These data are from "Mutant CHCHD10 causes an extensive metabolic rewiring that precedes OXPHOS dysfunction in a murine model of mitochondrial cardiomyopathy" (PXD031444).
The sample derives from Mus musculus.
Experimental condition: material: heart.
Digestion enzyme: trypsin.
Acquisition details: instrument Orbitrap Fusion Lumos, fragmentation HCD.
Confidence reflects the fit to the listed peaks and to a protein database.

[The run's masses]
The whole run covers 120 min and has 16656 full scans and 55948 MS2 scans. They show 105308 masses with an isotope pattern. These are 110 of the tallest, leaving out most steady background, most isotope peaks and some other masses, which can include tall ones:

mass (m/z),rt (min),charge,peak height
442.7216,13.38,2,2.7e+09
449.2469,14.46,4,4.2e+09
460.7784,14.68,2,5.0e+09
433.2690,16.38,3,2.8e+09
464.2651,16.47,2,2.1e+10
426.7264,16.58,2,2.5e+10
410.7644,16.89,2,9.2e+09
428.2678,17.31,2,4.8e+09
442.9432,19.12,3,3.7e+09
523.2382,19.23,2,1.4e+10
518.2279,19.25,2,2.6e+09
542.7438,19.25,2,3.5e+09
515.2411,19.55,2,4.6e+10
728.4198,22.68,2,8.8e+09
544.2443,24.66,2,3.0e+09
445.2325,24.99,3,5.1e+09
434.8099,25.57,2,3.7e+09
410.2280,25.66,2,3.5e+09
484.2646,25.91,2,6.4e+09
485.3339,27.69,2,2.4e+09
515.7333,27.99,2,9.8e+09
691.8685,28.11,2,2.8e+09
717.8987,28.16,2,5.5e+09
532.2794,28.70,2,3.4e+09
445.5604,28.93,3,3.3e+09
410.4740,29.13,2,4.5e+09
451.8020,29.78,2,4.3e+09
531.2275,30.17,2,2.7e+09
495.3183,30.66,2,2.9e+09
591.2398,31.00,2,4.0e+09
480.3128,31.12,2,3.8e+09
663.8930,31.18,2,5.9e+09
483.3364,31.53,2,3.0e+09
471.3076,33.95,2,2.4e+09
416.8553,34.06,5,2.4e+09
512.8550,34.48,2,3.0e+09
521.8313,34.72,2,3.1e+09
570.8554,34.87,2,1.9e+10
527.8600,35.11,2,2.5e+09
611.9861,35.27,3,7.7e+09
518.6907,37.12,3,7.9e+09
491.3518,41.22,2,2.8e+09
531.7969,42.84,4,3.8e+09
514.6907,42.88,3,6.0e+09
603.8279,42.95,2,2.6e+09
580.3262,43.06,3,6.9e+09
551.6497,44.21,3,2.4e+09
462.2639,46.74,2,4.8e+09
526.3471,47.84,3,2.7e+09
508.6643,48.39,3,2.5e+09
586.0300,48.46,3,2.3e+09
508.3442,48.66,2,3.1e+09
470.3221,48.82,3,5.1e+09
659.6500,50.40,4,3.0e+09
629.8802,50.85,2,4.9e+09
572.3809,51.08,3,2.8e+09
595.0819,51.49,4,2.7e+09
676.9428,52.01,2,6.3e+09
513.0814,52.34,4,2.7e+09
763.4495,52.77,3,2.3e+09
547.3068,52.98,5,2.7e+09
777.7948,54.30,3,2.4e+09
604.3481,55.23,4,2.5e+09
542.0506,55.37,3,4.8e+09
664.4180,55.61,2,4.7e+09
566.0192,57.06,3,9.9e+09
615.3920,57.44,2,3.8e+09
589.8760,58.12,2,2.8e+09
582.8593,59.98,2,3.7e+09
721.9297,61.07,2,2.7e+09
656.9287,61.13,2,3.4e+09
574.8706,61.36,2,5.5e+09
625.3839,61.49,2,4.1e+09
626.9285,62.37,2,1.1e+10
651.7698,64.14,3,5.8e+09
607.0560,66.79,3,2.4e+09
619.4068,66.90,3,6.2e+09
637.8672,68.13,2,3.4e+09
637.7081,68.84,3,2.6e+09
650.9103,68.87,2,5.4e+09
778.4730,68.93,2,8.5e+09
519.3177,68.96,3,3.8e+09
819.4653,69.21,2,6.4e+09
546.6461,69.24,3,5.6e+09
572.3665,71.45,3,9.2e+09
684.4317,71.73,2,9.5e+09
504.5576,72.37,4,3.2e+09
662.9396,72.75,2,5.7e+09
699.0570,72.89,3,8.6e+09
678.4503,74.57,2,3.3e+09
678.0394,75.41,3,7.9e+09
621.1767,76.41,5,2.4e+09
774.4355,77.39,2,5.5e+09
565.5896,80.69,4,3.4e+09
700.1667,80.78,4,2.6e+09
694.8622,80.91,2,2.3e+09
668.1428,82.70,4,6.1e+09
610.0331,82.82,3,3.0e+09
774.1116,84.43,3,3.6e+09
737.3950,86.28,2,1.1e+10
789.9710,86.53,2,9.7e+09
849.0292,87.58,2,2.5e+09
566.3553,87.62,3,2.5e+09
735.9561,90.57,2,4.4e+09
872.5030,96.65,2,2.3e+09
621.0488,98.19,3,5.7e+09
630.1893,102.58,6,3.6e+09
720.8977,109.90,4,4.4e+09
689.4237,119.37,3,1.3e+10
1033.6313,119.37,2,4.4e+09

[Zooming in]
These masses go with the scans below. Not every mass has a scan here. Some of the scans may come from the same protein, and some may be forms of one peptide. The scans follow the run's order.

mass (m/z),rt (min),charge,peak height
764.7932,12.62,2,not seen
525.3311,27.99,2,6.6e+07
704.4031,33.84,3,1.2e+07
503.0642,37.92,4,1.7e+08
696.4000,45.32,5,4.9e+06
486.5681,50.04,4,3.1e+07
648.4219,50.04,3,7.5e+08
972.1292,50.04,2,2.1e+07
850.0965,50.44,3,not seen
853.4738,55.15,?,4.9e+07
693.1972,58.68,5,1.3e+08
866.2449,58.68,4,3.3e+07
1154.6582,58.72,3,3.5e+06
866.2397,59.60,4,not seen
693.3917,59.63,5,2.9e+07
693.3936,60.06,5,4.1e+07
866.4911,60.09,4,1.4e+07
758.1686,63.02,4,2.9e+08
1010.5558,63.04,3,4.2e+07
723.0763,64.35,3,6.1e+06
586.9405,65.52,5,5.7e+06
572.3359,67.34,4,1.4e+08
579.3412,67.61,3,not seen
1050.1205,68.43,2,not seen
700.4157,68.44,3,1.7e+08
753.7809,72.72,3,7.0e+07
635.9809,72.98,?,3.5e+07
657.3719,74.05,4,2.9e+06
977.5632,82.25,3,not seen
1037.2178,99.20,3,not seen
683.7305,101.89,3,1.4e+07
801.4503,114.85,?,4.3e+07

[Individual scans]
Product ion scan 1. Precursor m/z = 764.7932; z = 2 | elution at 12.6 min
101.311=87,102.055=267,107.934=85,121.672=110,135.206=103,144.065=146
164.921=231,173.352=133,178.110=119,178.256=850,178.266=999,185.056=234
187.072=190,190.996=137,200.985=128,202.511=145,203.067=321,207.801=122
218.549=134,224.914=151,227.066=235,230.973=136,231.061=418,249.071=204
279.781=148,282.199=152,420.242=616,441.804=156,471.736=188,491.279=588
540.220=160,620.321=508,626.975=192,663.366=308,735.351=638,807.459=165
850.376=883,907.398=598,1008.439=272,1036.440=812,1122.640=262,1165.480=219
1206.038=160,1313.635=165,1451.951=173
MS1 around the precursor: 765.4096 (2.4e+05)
Plausible peptides:
1) [TMTpro]-DAEDDGEEDDD - 99%
Interpreted peaks: 850.376 [b5], 1036.440 [b7], 735.351 [b4], 420.242 [b1], 907.398 [b6], 491.279 [b2], 620.321 [b3], 231.061 [y2-H2O], 1008.439 [a7], 102.055 [E immonium], 1165.480 [b8], 249.071 [y2], 187.072 [internal-GE]

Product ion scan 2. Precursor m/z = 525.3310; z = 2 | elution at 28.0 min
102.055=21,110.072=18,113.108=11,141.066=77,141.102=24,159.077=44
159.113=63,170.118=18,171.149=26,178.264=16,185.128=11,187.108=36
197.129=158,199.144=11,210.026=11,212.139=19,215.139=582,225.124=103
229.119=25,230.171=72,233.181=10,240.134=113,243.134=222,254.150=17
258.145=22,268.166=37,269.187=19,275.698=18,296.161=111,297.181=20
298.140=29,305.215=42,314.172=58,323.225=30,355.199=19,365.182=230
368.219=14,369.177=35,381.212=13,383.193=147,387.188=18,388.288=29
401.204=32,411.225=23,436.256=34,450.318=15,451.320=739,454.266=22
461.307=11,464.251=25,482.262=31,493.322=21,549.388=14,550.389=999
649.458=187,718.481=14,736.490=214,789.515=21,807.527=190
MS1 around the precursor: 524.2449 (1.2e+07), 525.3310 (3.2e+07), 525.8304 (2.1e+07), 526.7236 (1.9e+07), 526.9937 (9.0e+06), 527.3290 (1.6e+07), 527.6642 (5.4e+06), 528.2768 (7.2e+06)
Plausible peptides:
1) EIASVVK[TMTpro] - 98%
Interpreted peaks: 550.389 [y2], 451.320 [y1], 215.139 [a2], 243.134 [b2], 736.490 [y4], 807.527 [y5], 649.458 [y3], 383.193 [b4-H2O], 240.134 [internal-ASV-H2O], 296.161 [b3-H2O], 225.124 [b2-H2O], 141.066 [internal-AS-H2O], 159.113 [internal-SV-CO], 314.172 [b3], 159.077 [internal-AS], 305.215 [cleaved tag], 187.108 [internal-SV], 401.204 [b4], 482.262 [b5-H2O], 171.149 [internal-VV-CO], 258.145 [internal-ASV], 102.055 [a1], 789.515 [y5-H2O], 718.481 [y4-H2O], 199.144 [internal-VV], 185.128 [internal-IA]

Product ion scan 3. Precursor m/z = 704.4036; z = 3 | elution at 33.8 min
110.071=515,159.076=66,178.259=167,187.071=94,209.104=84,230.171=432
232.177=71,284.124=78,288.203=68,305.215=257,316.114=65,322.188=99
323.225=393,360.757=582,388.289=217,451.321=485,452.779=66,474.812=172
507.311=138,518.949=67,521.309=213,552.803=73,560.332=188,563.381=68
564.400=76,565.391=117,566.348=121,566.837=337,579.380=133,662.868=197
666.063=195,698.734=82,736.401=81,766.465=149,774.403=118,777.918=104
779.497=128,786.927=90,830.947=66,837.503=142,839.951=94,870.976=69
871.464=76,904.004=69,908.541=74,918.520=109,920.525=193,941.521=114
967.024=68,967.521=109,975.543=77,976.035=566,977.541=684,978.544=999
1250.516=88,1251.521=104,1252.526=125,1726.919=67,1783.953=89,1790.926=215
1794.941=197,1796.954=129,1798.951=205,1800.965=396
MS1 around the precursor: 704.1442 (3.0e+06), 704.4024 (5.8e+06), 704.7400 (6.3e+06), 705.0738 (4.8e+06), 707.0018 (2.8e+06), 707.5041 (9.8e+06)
Plausible peptides:
1) DAEEAK[TMTpro]RVESQLK[TMTpro] - 85%
2) something else - 15%
Interpreted peaks: 451.321 [y1], 305.215 [cleaved tag], 666.063 [y12^3+], 779.497 [y4], 774.403 [b11^2+], 187.071 [b2], 698.734 [prec-NH3^3+], 564.400 [y2], 908.541 [y5], 552.803 [b7^2+], 159.076 [a2], 830.947 [b12^2+], 316.114 [b3]

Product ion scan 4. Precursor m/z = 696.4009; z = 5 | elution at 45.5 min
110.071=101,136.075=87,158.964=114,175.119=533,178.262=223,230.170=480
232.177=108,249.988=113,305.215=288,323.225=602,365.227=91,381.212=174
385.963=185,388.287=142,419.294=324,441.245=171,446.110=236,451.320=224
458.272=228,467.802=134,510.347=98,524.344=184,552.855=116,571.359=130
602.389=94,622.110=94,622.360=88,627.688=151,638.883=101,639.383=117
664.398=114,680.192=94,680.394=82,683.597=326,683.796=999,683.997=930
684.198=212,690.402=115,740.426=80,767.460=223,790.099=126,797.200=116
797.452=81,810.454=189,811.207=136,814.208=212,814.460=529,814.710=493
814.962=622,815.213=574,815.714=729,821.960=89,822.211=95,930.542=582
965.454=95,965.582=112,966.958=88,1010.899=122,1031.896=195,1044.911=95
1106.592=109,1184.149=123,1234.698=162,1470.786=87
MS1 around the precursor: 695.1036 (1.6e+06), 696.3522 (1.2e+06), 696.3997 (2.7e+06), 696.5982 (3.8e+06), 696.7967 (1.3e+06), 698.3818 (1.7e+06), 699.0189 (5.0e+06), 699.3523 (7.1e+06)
Plausible peptides:
1) [TMTpro]-K[TMTpro]M[Oxidation]NLGVGAYRDDNGK[TMTpro]PYVLPSVR - 90%
Interpreted peaks: 683.796 [prec-CH4SO^5+ isotope], 683.997 [prec-CH4SO^5+ 2nd isotope], 930.542 [y8], 175.119 [y1], 683.597 [prec-CH4SO^5+], 305.215 [cleaved tag], 458.272 [y4], 767.460 [y11^2+], 684.198 [prec-CH4SO^5+ 3rd isotope], 441.245 [y4-NH3], 571.359 [y5], 1184.149 [y19^2+], 136.075 [Y immonium]

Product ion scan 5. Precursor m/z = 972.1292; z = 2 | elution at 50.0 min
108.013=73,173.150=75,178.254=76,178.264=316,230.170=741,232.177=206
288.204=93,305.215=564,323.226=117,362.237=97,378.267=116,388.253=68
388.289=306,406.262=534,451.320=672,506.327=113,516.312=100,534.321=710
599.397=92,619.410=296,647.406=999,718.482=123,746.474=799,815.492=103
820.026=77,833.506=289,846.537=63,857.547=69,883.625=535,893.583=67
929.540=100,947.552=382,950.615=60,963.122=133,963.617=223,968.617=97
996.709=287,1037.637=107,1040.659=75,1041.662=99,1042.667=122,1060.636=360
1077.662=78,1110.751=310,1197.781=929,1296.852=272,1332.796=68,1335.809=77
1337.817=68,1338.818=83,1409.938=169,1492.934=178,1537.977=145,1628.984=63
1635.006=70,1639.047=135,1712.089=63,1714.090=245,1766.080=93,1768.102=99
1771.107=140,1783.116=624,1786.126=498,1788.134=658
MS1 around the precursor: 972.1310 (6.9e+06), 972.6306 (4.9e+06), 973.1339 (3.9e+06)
Plausible peptides:
1) [TMTpro]-TQLVSNLK[TMTpro]K[TMTpro] - 99%
Interpreted peaks: 647.406 [b3], 1197.781 [y5], 746.474 [b4], 534.321 [b2], 451.320 [y1], 305.215 [cleaved tag], 883.625 [y2], 406.262 [b1], 947.552 [b6], 1060.636 [b7], 1110.751 [y4], 619.410 [a3], 833.506 [b5], 996.709 [y3], 1296.852 [y6], 963.617 [prec-NH3^2+], 1492.934 [b8], 1409.938 [y7], 963.122 [prec-H2O^2+], 718.482 [a4], 378.267 [a1], 506.327 [a2], 815.492 [b5-H2O], 516.312 [b2-H2O], 929.540 [b6-H2O], 599.397 [y5^2+]

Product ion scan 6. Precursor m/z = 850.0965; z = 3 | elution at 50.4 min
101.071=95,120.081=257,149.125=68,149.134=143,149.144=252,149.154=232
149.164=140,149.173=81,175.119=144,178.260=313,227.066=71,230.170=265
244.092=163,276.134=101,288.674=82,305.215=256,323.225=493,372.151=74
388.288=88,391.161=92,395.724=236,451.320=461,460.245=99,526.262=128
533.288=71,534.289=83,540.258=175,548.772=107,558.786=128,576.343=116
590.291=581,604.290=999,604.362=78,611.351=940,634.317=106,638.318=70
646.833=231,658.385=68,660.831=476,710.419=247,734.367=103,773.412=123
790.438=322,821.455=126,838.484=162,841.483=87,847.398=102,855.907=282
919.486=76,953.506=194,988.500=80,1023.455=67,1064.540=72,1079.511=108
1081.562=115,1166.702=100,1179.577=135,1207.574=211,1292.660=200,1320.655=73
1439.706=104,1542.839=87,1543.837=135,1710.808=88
Plausible peptides:
1) [TMTpro]-RDVDEC[Carbamidomethyl]QLFQDQVC[Carbamidomethyl]K[TMTpro] - 99%
Interpreted peaks: 604.290 [b7^2+], 611.351 [y2], 660.831 [b8^2+], 451.320 [y1], 790.438 [b4], 855.907 [b11^2+], 120.081 [F immonium], 305.215 [cleaved tag], 710.419 [y3], 395.724 [b4^2+], 1207.574 [b7], 1292.660 [a8], 953.506 [y5], 540.258 [b6^2+], 244.092 [internal-QD], 838.484 [y4], 1179.577 [a7], 821.455 [y4-NH3], 773.412 [b4-NH3], 576.343 [b2], 1081.562 [y6], 1079.511 [b6], 734.367 [b9^2+], 847.398 [b11-NH3^2+], 276.134 [internal-FQ], 460.245 [b5^2+], 101.071 [Q immonium], 391.161 [internal-FQD], 1710.808 [b11], 288.674 [b2^2+], 919.486 [b5], 372.151 [internal-QDQ], 1320.655 [b8], 1064.540 [y6-NH3], 658.385 [b3-NH3]

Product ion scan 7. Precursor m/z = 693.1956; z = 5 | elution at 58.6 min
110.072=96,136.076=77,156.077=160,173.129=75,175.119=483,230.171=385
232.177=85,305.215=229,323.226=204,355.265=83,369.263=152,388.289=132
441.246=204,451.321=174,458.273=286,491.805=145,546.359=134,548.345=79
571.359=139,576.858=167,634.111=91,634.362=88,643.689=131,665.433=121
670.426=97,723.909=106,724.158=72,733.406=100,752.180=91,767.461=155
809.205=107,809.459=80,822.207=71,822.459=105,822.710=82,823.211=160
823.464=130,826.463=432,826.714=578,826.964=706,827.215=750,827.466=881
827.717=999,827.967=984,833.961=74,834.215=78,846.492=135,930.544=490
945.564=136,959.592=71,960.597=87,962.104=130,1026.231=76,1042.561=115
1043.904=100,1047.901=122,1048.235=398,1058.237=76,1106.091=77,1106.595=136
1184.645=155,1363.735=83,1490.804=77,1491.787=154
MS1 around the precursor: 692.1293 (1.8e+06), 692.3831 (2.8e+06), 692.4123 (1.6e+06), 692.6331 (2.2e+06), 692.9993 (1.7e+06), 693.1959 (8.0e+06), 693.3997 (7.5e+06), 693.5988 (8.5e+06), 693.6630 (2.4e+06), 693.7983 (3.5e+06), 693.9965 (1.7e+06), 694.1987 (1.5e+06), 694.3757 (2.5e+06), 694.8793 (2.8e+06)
Compared with scan 4, the neutral mass is about 16.03 Da lighter. Recurring here: that scan's y1, y4, y5, y8 and y11^2+.
Plausible peptides:
1) [TMTpro]-K[TMTpro]MNLGVGAYRDDNGK[TMTpro]PYVLPSVR - 99%
Interpreted peaks: 827.466 [y20^3+], 930.544 [y8], 175.119 [y1], 458.273 [y4], 305.215 [cleaved tag], 441.246 [y4-NH3], 576.858 [b5^2+], 767.461 [y11^2+], 369.263 [b1^2+], 491.805 [b3^2+], 571.359 [y5], 1106.595 [y17^2+ isotope], 643.689 [b12^3+], 670.426 [y6], 548.345 [b4^2+], 136.076 [Y immonium], 1106.091 [y17^2+]

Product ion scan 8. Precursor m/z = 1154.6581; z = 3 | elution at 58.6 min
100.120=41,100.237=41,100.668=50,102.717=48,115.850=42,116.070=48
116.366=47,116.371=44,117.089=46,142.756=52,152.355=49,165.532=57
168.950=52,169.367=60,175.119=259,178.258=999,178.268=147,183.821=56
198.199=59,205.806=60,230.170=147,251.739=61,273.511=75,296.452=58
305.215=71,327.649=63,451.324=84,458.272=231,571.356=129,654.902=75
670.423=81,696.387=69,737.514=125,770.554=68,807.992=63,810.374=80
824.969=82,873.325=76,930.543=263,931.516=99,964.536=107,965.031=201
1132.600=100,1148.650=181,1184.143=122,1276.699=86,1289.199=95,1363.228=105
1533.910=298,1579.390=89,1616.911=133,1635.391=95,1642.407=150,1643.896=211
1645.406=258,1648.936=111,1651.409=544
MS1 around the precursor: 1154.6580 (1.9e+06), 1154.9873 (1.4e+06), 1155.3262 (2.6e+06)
The same neutral mass as scan 7, at another charge and at about the same time. The peaks in common include scan 7's y1, y4, y5, y6 and y8.
Plausible peptides:
1) [TMTpro]-K[TMTpro]MNLGVGAYRDDNGK[TMTpro]PYVLPSVR - 90%
Interpreted peaks: 1533.910 [y11], 930.543 [y8], 175.119 [y1], 458.272 [y4], 965.031 [b12^2+], 1148.650 [prec-H2O^3+], 571.356 [y5], 737.514 [b1], 1184.143 [y19^2+], 1648.936 [y12], 1363.228 [y22^2+], 1289.199 [y21-NH3^2+], 824.969 [y12^2+], 670.423 [y6], 654.902 [b7^2+], 305.215 [cleaved tag]

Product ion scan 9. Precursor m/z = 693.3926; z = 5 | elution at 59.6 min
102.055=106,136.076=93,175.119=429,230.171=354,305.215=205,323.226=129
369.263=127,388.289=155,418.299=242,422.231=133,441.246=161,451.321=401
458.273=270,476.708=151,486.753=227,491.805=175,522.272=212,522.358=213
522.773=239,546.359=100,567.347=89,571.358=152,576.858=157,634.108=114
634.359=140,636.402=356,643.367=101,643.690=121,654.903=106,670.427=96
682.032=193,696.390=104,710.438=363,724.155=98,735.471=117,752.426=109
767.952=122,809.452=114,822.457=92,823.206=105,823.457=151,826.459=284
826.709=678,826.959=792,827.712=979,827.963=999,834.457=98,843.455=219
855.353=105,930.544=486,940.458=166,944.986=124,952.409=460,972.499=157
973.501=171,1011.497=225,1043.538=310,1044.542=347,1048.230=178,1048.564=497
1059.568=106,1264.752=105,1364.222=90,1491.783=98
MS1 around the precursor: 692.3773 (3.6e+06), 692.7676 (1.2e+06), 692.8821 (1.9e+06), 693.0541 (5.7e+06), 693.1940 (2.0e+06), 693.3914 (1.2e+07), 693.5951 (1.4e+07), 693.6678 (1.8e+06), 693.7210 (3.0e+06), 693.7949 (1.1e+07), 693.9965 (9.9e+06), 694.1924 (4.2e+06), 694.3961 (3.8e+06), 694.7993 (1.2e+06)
Compared with scan 8, this peptide measures about 0.97 Da heavier. Shared peaks include that scan's b7^2+, y1, y4, y5, y6 and y8.
Plausible peptides:
1) [TMTpro]-K[TMTpro]MNLGVGAYRDDN[Deamidated]GK[TMTpro]PYVLPSVR - 98%
Interpreted peaks: 930.544 [y8], 175.119 [y1], 710.438 [y10^2+], 458.273 [y4], 305.215 [cleaved tag], 682.032 [b13^3+], 491.805 [b3^2+], 441.246 [y4-NH3], 576.858 [b5^2+], 571.358 [y5], 369.263 [b1^2+], 767.952 [y11^2+], 643.690 [b12^3+], 654.903 [b7^2+], 670.427 [y6], 136.076 [Y immonium]

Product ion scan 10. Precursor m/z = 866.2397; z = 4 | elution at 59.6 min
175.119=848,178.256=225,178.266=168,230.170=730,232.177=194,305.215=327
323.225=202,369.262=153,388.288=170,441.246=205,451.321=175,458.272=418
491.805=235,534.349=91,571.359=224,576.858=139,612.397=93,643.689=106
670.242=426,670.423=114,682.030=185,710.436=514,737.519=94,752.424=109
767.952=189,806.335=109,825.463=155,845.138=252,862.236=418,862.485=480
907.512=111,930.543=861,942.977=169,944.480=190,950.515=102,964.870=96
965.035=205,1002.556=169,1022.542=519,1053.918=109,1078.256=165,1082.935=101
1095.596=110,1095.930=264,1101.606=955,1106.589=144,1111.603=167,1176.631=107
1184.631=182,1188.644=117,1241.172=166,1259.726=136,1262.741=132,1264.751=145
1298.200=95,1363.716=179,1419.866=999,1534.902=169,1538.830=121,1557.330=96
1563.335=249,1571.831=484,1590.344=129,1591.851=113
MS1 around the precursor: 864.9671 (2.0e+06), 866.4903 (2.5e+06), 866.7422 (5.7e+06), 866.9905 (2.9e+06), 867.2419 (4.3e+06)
Same neutral mass as scan 7, in a different charge state. Recurring here: that scan's b3^2+, b5^2+, b12^3+, y1, y4, y5, y6 and y8.
Plausible peptides:
1) [TMTpro]-K[TMTpro]MNLGVGAYRDDNGK[TMTpro]PYVLPSVR - 90%
Interpreted peaks: 1419.866 [y10], 930.543 [y8], 175.119 [y1], 710.436 [y10^2+], 458.272 [y4], 305.215 [cleaved tag], 491.805 [b3^2+], 571.359 [y5], 441.246 [y4-NH3], 965.035 [b12^2+], 369.262 [b1^2+], 576.858 [b5^2+], 670.423 [y6], 907.512 [b11^2+], 643.689 [b12^3+], 737.519 [b1]

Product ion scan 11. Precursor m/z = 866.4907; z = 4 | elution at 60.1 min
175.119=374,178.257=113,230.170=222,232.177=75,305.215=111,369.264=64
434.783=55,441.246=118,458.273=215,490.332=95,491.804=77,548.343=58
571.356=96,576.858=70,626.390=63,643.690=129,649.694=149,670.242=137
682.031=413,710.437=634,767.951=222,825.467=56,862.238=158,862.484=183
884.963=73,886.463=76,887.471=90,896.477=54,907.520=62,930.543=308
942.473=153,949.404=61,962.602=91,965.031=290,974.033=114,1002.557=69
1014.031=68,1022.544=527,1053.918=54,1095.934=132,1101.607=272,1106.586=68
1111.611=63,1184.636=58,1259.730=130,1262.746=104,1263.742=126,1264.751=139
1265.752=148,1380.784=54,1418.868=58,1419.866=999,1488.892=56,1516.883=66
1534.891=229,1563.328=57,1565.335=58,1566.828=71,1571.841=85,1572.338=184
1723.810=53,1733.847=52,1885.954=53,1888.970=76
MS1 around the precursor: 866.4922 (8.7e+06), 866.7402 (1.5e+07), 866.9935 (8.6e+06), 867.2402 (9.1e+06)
The same neutral mass as scan 9, at another charge. The peaks in common include that scan's b12^3+, b13^3+, y1, y4, y5, y8, y10^2+ and y11^2+.
Plausible peptides:
1) [TMTpro]-K[TMTpro]MNLGVGAYRDDN[Deamidated]GK[TMTpro]PYVLPSVR - 99%
Interpreted peaks: 1419.866 [y10], 710.437 [y10^2+], 1022.544 [b13^2+], 682.031 [b13^3+], 175.119 [y1], 930.543 [y8], 965.031 [b12^2+], 1534.891 [y11], 767.951 [y11^2+], 458.273 [y4], 862.484 [prec-NH3^4+ isotope], 862.238 [prec-NH3^4+], 643.690 [b12^3+], 441.246 [y4-NH3], 305.215 [cleaved tag], 571.356 [y5], 490.332 [internal-GK[TMTpro]], 491.804 [b3^2+], 576.858 [b5^2+], 1002.557 [b19^3+], 1014.031 [b13-NH3^2+], 1106.586 [y17^2+], 1516.883 [y11-H2O], 369.264 [b1^2+], 626.390 [b6^2+], 907.520 [b11^2+], 548.343 [b4^2+], 1184.636 [y19^2+], 825.467 [y12^2+], 434.783 [b2^2+]

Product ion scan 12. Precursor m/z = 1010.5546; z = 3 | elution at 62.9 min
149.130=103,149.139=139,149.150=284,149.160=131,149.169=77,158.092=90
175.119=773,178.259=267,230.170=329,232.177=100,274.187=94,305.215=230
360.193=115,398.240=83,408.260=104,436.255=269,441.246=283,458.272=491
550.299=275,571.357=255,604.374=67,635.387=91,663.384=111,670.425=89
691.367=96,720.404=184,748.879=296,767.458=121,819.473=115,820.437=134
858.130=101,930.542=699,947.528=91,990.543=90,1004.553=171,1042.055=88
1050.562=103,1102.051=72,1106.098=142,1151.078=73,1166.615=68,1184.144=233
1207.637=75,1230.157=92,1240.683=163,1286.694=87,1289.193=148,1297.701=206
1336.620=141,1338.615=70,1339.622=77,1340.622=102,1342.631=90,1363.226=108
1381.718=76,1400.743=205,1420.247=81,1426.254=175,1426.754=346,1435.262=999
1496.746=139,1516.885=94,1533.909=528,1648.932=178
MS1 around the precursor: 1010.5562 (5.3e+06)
Against scan 10, this peptide measures about 432.29 Da lighter. Shared peaks include that scan's y1, y4, y5, y6 and y8. Shifted by that mass, divided by the ion's charge: that scan's b11^2+ to 691.367 (b10^2+ here), b12^2+ to 748.879 (b11^2+ here).
Plausible peptides:
1) [TMTpro]-MNLGVGAYRDDNGK[TMTpro]PYVLPSVR - 99%
Interpreted peaks: 175.119 [y1], 930.542 [y8], 1533.909 [y11], 458.272 [y4], 748.879 [b11^2+], 441.246 [y4-NH3], 550.299 [b2], 436.255 [b1], 571.357 [y5], 1184.144 [y19^2+], 305.215 [cleaved tag], 1297.701 [y21^2+], 720.404 [b4], 1648.932 [y12], 1004.553 [prec-H2O^3+], 1240.683 [y20^2+], 1289.193 [y21-NH3^2+], 1106.098 [y17^2+], 1496.746 [b11], 767.458 [y11^2+], 360.193 [internal-PYV], 819.473 [b5], 663.384 [b3], 408.260 [a1], 1050.562 [b14^2+], 691.367 [b10^2+], 1516.885 [y11-NH3], 274.187 [y2], 1230.157 [b17^2+], 635.387 [a3], 947.528 [b7], 158.092 [y1-NH3], 670.425 [y6], 1286.694 [b18^2+], 1381.718 [b10], 604.374 [internal-NGK[TMTpro]]

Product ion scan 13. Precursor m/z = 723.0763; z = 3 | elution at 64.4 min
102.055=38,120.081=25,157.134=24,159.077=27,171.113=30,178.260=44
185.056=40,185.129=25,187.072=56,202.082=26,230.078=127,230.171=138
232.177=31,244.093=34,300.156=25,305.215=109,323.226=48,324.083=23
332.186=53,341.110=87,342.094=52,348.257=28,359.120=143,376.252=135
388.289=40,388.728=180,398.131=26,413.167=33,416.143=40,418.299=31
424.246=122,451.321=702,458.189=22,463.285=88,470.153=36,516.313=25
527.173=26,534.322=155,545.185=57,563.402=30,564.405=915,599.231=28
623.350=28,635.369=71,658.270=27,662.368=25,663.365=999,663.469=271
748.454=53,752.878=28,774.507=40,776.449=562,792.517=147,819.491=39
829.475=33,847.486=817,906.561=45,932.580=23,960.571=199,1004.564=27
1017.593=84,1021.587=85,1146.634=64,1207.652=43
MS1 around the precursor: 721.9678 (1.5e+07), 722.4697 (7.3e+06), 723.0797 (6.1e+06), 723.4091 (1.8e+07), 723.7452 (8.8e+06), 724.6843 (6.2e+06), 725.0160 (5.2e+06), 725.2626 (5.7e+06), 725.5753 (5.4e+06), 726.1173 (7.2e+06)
Plausible peptides:
1) [TMTpro]-ASAELALGEN[Deamidated]NEVLK[TMTpro] - 90%
2) [TMTpro]-ASAELALGENN[Deamidated]EVLK[TMTpro] - 10%
Same sequence; the site is what is uncertain.
Interpreted peaks (top candidate): 663.365 [b4], 564.405 [y2], 847.486 [b6], 451.321 [y1], 776.449 [b5], 663.469 [y3], 960.571 [b7], 534.322 [b3], 792.517 [y4], 359.120 [internal-EN[Deamidated]N], 376.252 [b1], 230.078 [internal-N[Deamidated]N], 305.215 [cleaved tag], 463.285 [b2], 341.110 [internal-EN[Deamidated]N-H2O], 1021.587 [y6], 1017.593 [b8], 635.369 [a4], 1146.634 [b9], 187.072 [internal-GE], 748.454 [a5], 906.561 [y5], 1207.652 [y8], 416.143 [internal-GEN[Deamidated]N], 774.507 [y4-H2O], 819.491 [a6], 102.055 [E immonium], 244.093 [internal-NE], 829.475 [b6-H2O], 171.113 [internal-LG], 348.257 [a1], 159.077 [internal-SA], 1004.564 [y6-NH3], 202.082 [internal-N[Deamidated]N-CO], 300.156 [internal-LGE], 516.313 [b3-H2O], 185.129 [internal-LA], 157.134 [internal-LA-CO], 932.580 [a7], 458.189 [internal-N[Deamidated]NEV]

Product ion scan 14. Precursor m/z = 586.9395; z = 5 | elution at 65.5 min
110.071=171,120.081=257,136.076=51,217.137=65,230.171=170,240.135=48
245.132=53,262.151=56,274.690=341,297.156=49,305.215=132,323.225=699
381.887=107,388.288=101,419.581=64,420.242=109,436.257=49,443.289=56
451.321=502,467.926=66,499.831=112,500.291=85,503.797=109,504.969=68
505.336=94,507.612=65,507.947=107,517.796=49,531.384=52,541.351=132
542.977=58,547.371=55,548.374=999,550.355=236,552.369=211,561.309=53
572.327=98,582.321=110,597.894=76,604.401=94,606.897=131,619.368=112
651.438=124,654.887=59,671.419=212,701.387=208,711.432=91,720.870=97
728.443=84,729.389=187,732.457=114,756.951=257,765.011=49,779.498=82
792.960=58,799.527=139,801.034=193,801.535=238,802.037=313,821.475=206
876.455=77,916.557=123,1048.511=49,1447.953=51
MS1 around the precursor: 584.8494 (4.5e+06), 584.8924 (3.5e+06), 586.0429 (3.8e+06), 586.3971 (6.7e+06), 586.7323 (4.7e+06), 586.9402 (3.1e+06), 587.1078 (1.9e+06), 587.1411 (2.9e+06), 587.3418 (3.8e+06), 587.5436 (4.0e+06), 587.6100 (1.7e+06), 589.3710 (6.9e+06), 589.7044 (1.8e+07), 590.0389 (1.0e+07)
Plausible peptides:
1) [TMTpro]-ISVAGVTSGNVGYLAHAIHQVTK[TMTpro] - 99%
Interpreted peaks: 451.321 [y1], 552.369 [y2], 821.475 [y12^2+], 110.071 [H immonium], 305.215 [cleaved tag], 651.438 [y3], 916.557 [y5], 732.457 [b5], 619.368 [y8^2+], 505.336 [b2], 604.401 [b3], 711.432 [y10^2+], 779.498 [y4], 654.887 [y9^2+], 792.960 [y11^2+], 136.076 [Y immonium]

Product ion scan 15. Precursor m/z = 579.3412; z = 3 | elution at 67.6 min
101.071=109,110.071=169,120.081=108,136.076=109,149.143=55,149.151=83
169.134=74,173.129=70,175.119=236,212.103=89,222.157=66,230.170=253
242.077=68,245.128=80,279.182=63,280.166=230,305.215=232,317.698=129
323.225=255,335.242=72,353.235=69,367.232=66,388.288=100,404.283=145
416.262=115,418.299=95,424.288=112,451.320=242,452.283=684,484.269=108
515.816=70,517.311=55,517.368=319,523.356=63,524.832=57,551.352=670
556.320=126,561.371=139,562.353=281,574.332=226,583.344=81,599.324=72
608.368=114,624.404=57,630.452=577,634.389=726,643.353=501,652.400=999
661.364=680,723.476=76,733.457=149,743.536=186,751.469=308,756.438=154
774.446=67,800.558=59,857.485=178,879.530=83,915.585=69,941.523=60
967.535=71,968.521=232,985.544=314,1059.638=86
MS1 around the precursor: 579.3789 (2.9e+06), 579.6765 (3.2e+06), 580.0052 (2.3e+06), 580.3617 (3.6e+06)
Plausible peptides: no peptide assigned

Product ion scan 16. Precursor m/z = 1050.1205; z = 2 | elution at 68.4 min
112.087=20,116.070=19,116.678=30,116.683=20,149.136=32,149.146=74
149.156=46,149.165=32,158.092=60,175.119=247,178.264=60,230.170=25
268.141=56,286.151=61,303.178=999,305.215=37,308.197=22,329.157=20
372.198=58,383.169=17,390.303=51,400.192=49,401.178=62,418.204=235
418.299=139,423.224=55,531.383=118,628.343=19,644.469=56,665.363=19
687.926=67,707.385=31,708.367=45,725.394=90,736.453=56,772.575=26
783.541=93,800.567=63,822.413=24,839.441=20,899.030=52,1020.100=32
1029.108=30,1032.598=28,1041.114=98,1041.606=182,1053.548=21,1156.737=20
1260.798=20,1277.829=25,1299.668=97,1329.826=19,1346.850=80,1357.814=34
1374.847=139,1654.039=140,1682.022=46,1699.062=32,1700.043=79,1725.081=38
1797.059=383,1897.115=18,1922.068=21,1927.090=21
Plausible peptides:
1) [TMTpro]-ILIRPLYSNPPLN[Deamidated]GAR - 99%
Interpreted peaks: 303.178 [y3], 1797.059 [b13], 175.119 [y1], 418.204 [y4], 1041.606 [prec-NH3^2+], 1654.039 [a12], 1374.847 [b9], 418.299 [b1], 531.383 [b2], 1041.114 [prec-H2O^2+], 1299.668 [y12], 783.541 [b4-NH3], 725.394 [y7], 1346.850 [a9], 687.926 [b9^2+], 800.567 [b4], 401.178 [y4-NH3], 286.151 [y3-NH3], 158.092 [y1-NH3], 644.469 [b3], 736.453 [b10^2+], 423.224 [internal-PPLN[Deamidated]], 899.030 [b13^2+], 390.303 [a1], 400.192 [y4-H2O], 1682.022 [b12], 708.367 [y7-NH3], 305.215 [cleaved tag], 1357.814 [b9-NH3], 772.575 [a4], 822.413 [y8-NH3], 308.197 [internal-PPL], 112.087 [R-NH3 immonium], 1156.737 [b7-NH3], 1260.798 [b8], 839.441 [y8], 628.343 [y6]

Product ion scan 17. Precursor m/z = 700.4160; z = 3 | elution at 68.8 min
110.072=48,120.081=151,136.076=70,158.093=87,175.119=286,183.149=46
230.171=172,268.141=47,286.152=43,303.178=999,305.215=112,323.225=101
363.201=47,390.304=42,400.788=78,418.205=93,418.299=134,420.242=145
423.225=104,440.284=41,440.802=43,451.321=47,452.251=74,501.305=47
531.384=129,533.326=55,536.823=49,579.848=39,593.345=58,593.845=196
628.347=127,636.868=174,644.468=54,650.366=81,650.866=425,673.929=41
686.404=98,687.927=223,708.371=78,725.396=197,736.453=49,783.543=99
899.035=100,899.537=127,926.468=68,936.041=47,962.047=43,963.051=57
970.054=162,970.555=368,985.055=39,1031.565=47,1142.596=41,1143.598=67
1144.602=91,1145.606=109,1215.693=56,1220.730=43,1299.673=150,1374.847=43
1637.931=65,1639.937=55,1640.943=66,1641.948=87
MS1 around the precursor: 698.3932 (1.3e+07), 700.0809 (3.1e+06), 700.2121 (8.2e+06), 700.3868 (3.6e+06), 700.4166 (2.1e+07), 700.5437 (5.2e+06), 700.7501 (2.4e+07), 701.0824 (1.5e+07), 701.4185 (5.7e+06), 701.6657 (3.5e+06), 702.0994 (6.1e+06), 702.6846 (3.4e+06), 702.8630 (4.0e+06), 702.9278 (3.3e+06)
The same neutral mass as scan 16, at another charge and at about the same time. Recurring here: scan 16's b10^2+, b13^2+, y1, y3, y4, y6, y7 and y12.
Plausible peptides:
1) [TMTpro]-ILIRPLYSNPPLN[Deamidated]GAR - 99%
Interpreted peaks: 303.178 [y3], 175.119 [y1], 687.927 [b9^2+], 725.396 [y7], 1299.673 [y12], 418.299 [b1], 531.384 [b2], 628.347 [y6], 899.537 [b13^2+ isotope], 305.215 [cleaved tag], 423.225 [internal-PPLN[Deamidated]], 899.035 [b13^2+], 783.543 [b4-NH3], 418.205 [y4], 158.093 [y1-NH3], 400.788 [b4^2+], 708.371 [y7-NH3], 136.076 [Y immonium], 926.468 [y9], 644.468 [b3], 736.453 [b10^2+], 363.201 [y7^2+], 440.802 [b5-NH3^2+], 286.152 [y3-NH3], 1374.847 [b9], 390.304 [a1]

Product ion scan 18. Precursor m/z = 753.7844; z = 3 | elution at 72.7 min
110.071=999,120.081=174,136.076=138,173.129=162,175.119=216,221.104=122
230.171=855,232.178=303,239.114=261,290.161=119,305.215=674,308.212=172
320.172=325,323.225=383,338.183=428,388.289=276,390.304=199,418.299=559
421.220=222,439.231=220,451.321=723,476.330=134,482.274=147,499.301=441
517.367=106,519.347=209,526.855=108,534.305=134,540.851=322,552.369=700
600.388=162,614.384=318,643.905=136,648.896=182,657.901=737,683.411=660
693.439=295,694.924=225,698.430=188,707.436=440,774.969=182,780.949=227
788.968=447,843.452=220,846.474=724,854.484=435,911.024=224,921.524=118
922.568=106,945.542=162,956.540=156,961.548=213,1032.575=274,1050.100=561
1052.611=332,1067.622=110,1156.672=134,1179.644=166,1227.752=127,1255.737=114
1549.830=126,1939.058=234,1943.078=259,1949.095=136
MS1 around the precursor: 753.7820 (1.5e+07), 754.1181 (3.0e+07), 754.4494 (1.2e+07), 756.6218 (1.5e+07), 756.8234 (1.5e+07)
Plausible peptides:
1) [TMTpro]-LTK[TMTpro]EFSVYMTK[TMTpro] - 99%
Interpreted peaks: 657.901 [b6^2+], 846.474 [y4], 451.321 [y1], 552.369 [y2], 305.215 [cleaved tag], 683.411 [y3], 418.299 [b1], 788.968 [b8^2+], 707.436 [b7^2+], 854.484 [b9^2+], 540.851 [b4^2+], 614.384 [b5^2+], 1032.575 [y6], 519.347 [b2], 390.304 [a1], 698.430 [b7-H2O^2+], 648.896 [b6-H2O^2+], 120.081 [F immonium], 1179.644 [y7], 945.542 [y5], 136.076 [Y immonium], 476.330 [b3^2+], 1227.752 [b5], 921.524 [y10^2+]

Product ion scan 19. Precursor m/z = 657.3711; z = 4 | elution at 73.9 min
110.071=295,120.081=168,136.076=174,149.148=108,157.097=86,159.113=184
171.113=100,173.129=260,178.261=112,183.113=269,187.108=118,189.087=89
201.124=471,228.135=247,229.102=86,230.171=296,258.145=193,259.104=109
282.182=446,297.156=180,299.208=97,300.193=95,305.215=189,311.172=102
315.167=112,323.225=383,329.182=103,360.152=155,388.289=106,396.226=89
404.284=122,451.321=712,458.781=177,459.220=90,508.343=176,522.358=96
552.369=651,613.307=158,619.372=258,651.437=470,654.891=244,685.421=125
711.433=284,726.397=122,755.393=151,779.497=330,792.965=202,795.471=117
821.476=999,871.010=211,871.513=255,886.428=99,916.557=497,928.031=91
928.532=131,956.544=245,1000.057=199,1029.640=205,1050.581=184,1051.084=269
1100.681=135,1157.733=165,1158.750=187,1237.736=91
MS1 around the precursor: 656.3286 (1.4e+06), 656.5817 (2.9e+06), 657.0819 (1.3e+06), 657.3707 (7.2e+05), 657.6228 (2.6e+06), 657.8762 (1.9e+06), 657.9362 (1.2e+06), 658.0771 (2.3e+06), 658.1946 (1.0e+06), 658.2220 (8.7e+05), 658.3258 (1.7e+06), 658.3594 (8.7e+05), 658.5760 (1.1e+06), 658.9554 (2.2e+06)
Against scan 14, the neutral mass is about 304.21 Da lighter. Recurring here: scan 14's y3, y4, y5, y8^2+, y9^2+, y10^2+, y11^2+ and y12^2+. Shifted by that mass: scan 14's b2 to 201.124, b3 to 300.193.
Plausible peptides:
1) ISVAGVTSGNVGYLAHAIHQVTK[TMTpro] - 99%
Interpreted peaks: 821.476 [y12^2+], 451.321 [y1], 552.369 [y2], 916.557 [y5], 201.124 [b2], 651.437 [y3], 282.182 [b3-H2O], 779.497 [y4], 110.071 [H immonium], 711.433 [y10^2+], 183.113 [b2-H2O], 1051.084 [y17^2+ isotope], 173.129 [a2], 619.372 [y8^2+], 871.513 [y13^2+ isotope], 228.135 [internal-QV], 956.544 [y15^2+], 654.891 [y9^2+], 871.010 [y13^2+], 1029.640 [y6], 792.965 [y11^2+], 1000.057 [y16^2+], 258.145 [internal-SVA], 305.215 [cleaved tag], 159.113 [internal-SV-CO], 1050.581 [y17^2+], 458.781 [y5^2+], 136.076 [Y immonium], 360.152 [internal-TSGN], 755.393 [b16-NH3^2+], 1100.681 [y7], 928.532 [y14^2+ isotope], 187.108 [internal-SV], 315.167 [internal-SVAG], 259.104 [internal-SGN], 329.182 [internal-QVT], 311.172 [internal-QVT-H2O], 171.113 [internal-VA], 300.193 [b3], 1237.736 [y8], 928.031 [y14^2+], 189.087 [internal-TS], 157.097 [internal-GV]

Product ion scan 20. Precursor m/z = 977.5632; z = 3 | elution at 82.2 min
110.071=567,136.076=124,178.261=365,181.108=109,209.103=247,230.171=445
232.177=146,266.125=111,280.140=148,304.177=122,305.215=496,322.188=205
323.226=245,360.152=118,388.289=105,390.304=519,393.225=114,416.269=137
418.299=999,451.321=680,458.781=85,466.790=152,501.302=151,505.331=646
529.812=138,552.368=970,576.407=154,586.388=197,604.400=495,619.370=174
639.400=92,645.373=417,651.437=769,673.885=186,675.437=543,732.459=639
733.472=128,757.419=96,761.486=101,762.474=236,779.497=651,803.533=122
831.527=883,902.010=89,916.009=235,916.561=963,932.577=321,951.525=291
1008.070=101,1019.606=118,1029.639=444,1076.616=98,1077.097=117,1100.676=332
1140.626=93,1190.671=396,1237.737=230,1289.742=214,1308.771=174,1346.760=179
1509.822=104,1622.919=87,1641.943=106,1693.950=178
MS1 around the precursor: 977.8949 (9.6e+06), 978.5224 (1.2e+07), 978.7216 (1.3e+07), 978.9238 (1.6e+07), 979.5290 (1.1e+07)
The same neutral mass as scan 14, at another charge, but 17 min later. Recurring here: scan 14's b3, b5, y1, y2, y3, y4, y5 and y8^2+.
Plausible peptides:
1) [TMTpro]-ISVAGVTSGNVGYLAHAIHQVTK[TMTpro] - 99%
Interpreted peaks: 418.299 [b1], 552.368 [y2], 916.561 [y5], 831.527 [b6], 651.437 [y3], 451.321 [y1], 779.497 [y4], 505.331 [b2], 732.459 [b5], 110.071 [H immonium], 675.437 [b4], 390.304 [a1], 305.215 [cleaved tag], 604.400 [b3], 1029.639 [y6], 1190.671 [b10], 1100.676 [y7], 932.577 [b7], 951.525 [b17^2+], 209.103 [internal-AH], 762.474 [y4-NH3], 916.009 [b16^2+], 1237.737 [y8], 1289.742 [b11], 322.188 [internal-LAH], 586.388 [b3-H2O], 1346.760 [b12], 1693.950 [b15], 1308.771 [y9], 619.370 [y8^2+], 576.407 [a3], 280.140 [internal-AHA], 136.076 [Y immonium], 803.533 [a6], 1019.606 [b8], 360.152 [internal-TSGN], 393.225 [internal-LAHA], 266.125 [internal-HQ], 181.108 [internal-AH-CO], 1641.943 [y12], 1509.822 [b13], 761.486 [y4-H2O], 1008.070 [b18^2+], 1140.626 [b20^2+], 1622.919 [b14], 458.781 [y5^2+]

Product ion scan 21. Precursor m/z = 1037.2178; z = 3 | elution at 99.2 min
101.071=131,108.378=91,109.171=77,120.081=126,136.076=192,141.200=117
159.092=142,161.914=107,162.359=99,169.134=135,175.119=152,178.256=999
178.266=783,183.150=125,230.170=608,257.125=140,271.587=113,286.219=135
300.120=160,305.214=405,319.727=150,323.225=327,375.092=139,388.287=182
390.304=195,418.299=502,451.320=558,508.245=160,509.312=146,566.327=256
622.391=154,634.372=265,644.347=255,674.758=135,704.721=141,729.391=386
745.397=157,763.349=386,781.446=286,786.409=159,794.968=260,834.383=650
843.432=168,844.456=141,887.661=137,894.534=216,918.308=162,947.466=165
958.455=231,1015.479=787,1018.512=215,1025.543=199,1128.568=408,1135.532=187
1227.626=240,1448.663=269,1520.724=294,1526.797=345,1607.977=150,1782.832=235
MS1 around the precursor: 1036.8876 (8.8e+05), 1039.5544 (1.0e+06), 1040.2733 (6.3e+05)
Plausible peptides:
1) [TMTpro]-ITDFIK[TMTpro]FDTGNLC[Carbamidomethyl]MVTGGANLGR via the M+1 peak - 95%
Interpreted peaks: 418.299 [b1], 305.214 [cleaved tag], 1520.724 [y15], 781.446 [b4], 634.372 [b3], 794.968 [b8^2+], 644.347 [y7], 1782.832 [y17], 894.534 [b5], 390.304 [a1], 1135.532 [y11], 745.397 [y8], 175.119 [y1], 844.456 [y9], 120.081 [F immonium]

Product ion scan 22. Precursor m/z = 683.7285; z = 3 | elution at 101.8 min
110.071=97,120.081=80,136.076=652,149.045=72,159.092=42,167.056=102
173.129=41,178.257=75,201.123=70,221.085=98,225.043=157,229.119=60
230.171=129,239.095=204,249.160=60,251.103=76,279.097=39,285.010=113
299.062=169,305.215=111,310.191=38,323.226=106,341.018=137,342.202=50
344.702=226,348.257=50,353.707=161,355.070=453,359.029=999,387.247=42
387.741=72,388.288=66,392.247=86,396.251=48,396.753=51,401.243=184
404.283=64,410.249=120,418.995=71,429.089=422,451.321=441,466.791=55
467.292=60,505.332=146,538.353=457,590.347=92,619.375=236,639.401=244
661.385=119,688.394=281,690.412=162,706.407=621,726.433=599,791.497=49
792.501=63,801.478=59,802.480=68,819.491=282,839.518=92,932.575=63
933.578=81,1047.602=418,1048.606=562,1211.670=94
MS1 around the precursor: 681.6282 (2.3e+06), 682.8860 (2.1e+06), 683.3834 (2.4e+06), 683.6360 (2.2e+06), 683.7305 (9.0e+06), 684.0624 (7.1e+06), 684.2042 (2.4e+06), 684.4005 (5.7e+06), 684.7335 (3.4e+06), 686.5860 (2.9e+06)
Plausible peptides:
1) [TMTpro]-SINSILDYISTSK[TMTpro] - 99%
Interpreted peaks: 136.076 [Y immonium], 706.407 [b4], 726.433 [y4], 538.353 [y2], 451.321 [y1], 1047.602 [b7], 819.491 [b5], 688.394 [b4-H2O], 639.401 [y3], 619.375 [b3], 505.332 [b2], 305.215 [cleaved tag], 839.518 [y5], 392.247 [b1], 251.103 [internal-DY-CO], 201.123 [internal-SI], 932.575 [b6], 229.119 [internal-LD], 801.478 [b5-H2O], 342.202 [internal-ILD], 791.497 [a5], 173.129 [internal-SI-CO], 279.097 [internal-DY]

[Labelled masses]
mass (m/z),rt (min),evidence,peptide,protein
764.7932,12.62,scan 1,[TMTpro]-DAEDDGEEDDD,Anp32e
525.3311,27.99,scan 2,EIASVVK[TMTpro],Got2
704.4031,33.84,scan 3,DAEEAK[TMTpro]RVESQLK[TMTpro],Got2
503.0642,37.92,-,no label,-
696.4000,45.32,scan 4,[TMTpro]-K[TMTpro]M[Oxidation]NLGVGAYRDDNGK[TMTpro]PYVLPSVR,Got2
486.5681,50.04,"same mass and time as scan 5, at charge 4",[TMTpro]-TQLVSNLK[TMTpro]K[TMTpro],Got2
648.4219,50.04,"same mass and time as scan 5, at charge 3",[TMTpro]-TQLVSNLK[TMTpro]K[TMTpro],Got2
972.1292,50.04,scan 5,[TMTpro]-TQLVSNLK[TMTpro]K[TMTpro],Got2
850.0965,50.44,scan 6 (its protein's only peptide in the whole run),[TMTpro]-RDVDEC[Carbamidomethyl]QLFQDQVC[Carbamidomethyl]K[TMTpro],Ltbp4 (rests on one peptide)
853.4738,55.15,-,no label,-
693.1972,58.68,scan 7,[TMTpro]-K[TMTpro]MNLGVGAYRDDNGK[TMTpro]PYVLPSVR,Got2
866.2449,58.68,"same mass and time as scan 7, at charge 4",[TMTpro]-K[TMTpro]MNLGVGAYRDDNGK[TMTpro]PYVLPSVR,Got2
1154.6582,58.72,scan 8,[TMTpro]-K[TMTpro]MNLGVGAYRDDNGK[TMTpro]PYVLPSVR,Got2
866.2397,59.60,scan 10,[TMTpro]-K[TMTpro]MNLGVGAYRDDNGK[TMTpro]PYVLPSVR,Got2
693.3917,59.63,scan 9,[TMTpro]-K[TMTpro]MNLGVGAYRDDN[Deamidated]GK[TMTpro]PYVLPSVR,Got2
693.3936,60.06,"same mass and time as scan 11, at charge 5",[TMTpro]-K[TMTpro]MNLGVGAYRDDN[Deamidated]GK[TMTpro]PYVLPSVR,Got2
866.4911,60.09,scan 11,[TMTpro]-K[TMTpro]MNLGVGAYRDDN[Deamidated]GK[TMTpro]PYVLPSVR,Got2
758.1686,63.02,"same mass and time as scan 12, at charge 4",[TMTpro]-MNLGVGAYRDDNGK[TMTpro]PYVLPSVR,Got2
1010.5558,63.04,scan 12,[TMTpro]-MNLGVGAYRDDNGK[TMTpro]PYVLPSVR,Got2
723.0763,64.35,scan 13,[TMTpro]-ASAELALGEN[Deamidated]NEVLK[TMTpro] (site uncertain),Got2
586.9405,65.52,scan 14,[TMTpro]-ISVAGVTSGNVGYLAHAIHQVTK[TMTpro],Got2
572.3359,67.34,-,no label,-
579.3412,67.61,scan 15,no label,-
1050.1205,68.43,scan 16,[TMTpro]-ILIRPLYSNPPLN[Deamidated]GAR,Got2
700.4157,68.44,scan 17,[TMTpro]-ILIRPLYSNPPLN[Deamidated]GAR,Got2
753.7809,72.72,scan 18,[TMTpro]-LTK[TMTpro]EFSVYMTK[TMTpro],Got2
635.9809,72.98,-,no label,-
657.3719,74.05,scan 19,ISVAGVTSGNVGYLAHAIHQVTK[TMTpro],Got2
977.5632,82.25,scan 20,[TMTpro]-ISVAGVTSGNVGYLAHAIHQVTK[TMTpro],Got2
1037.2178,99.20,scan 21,[TMTpro]-ITDFIK[TMTpro]FDTGNLC[Carbamidomethyl]MVTGGANLGR via the M+1 peak,Rps4x
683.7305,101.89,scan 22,[TMTpro]-SINSILDYISTSK[TMTpro],Cops2
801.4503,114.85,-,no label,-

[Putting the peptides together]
- Scans 2, 3, 4, 5, 7, 8, 9, 10, 11, 12, 13, 14, 16, 17, 18, 19 and 20: 9 peptides of Aspartate aminotransferase, mitochondrial (Got2, P05202). These scans cover residues 59-81, 108-122, 228-234, 297-325, 356-364, 394-404 and 408-430 of its 430 residues.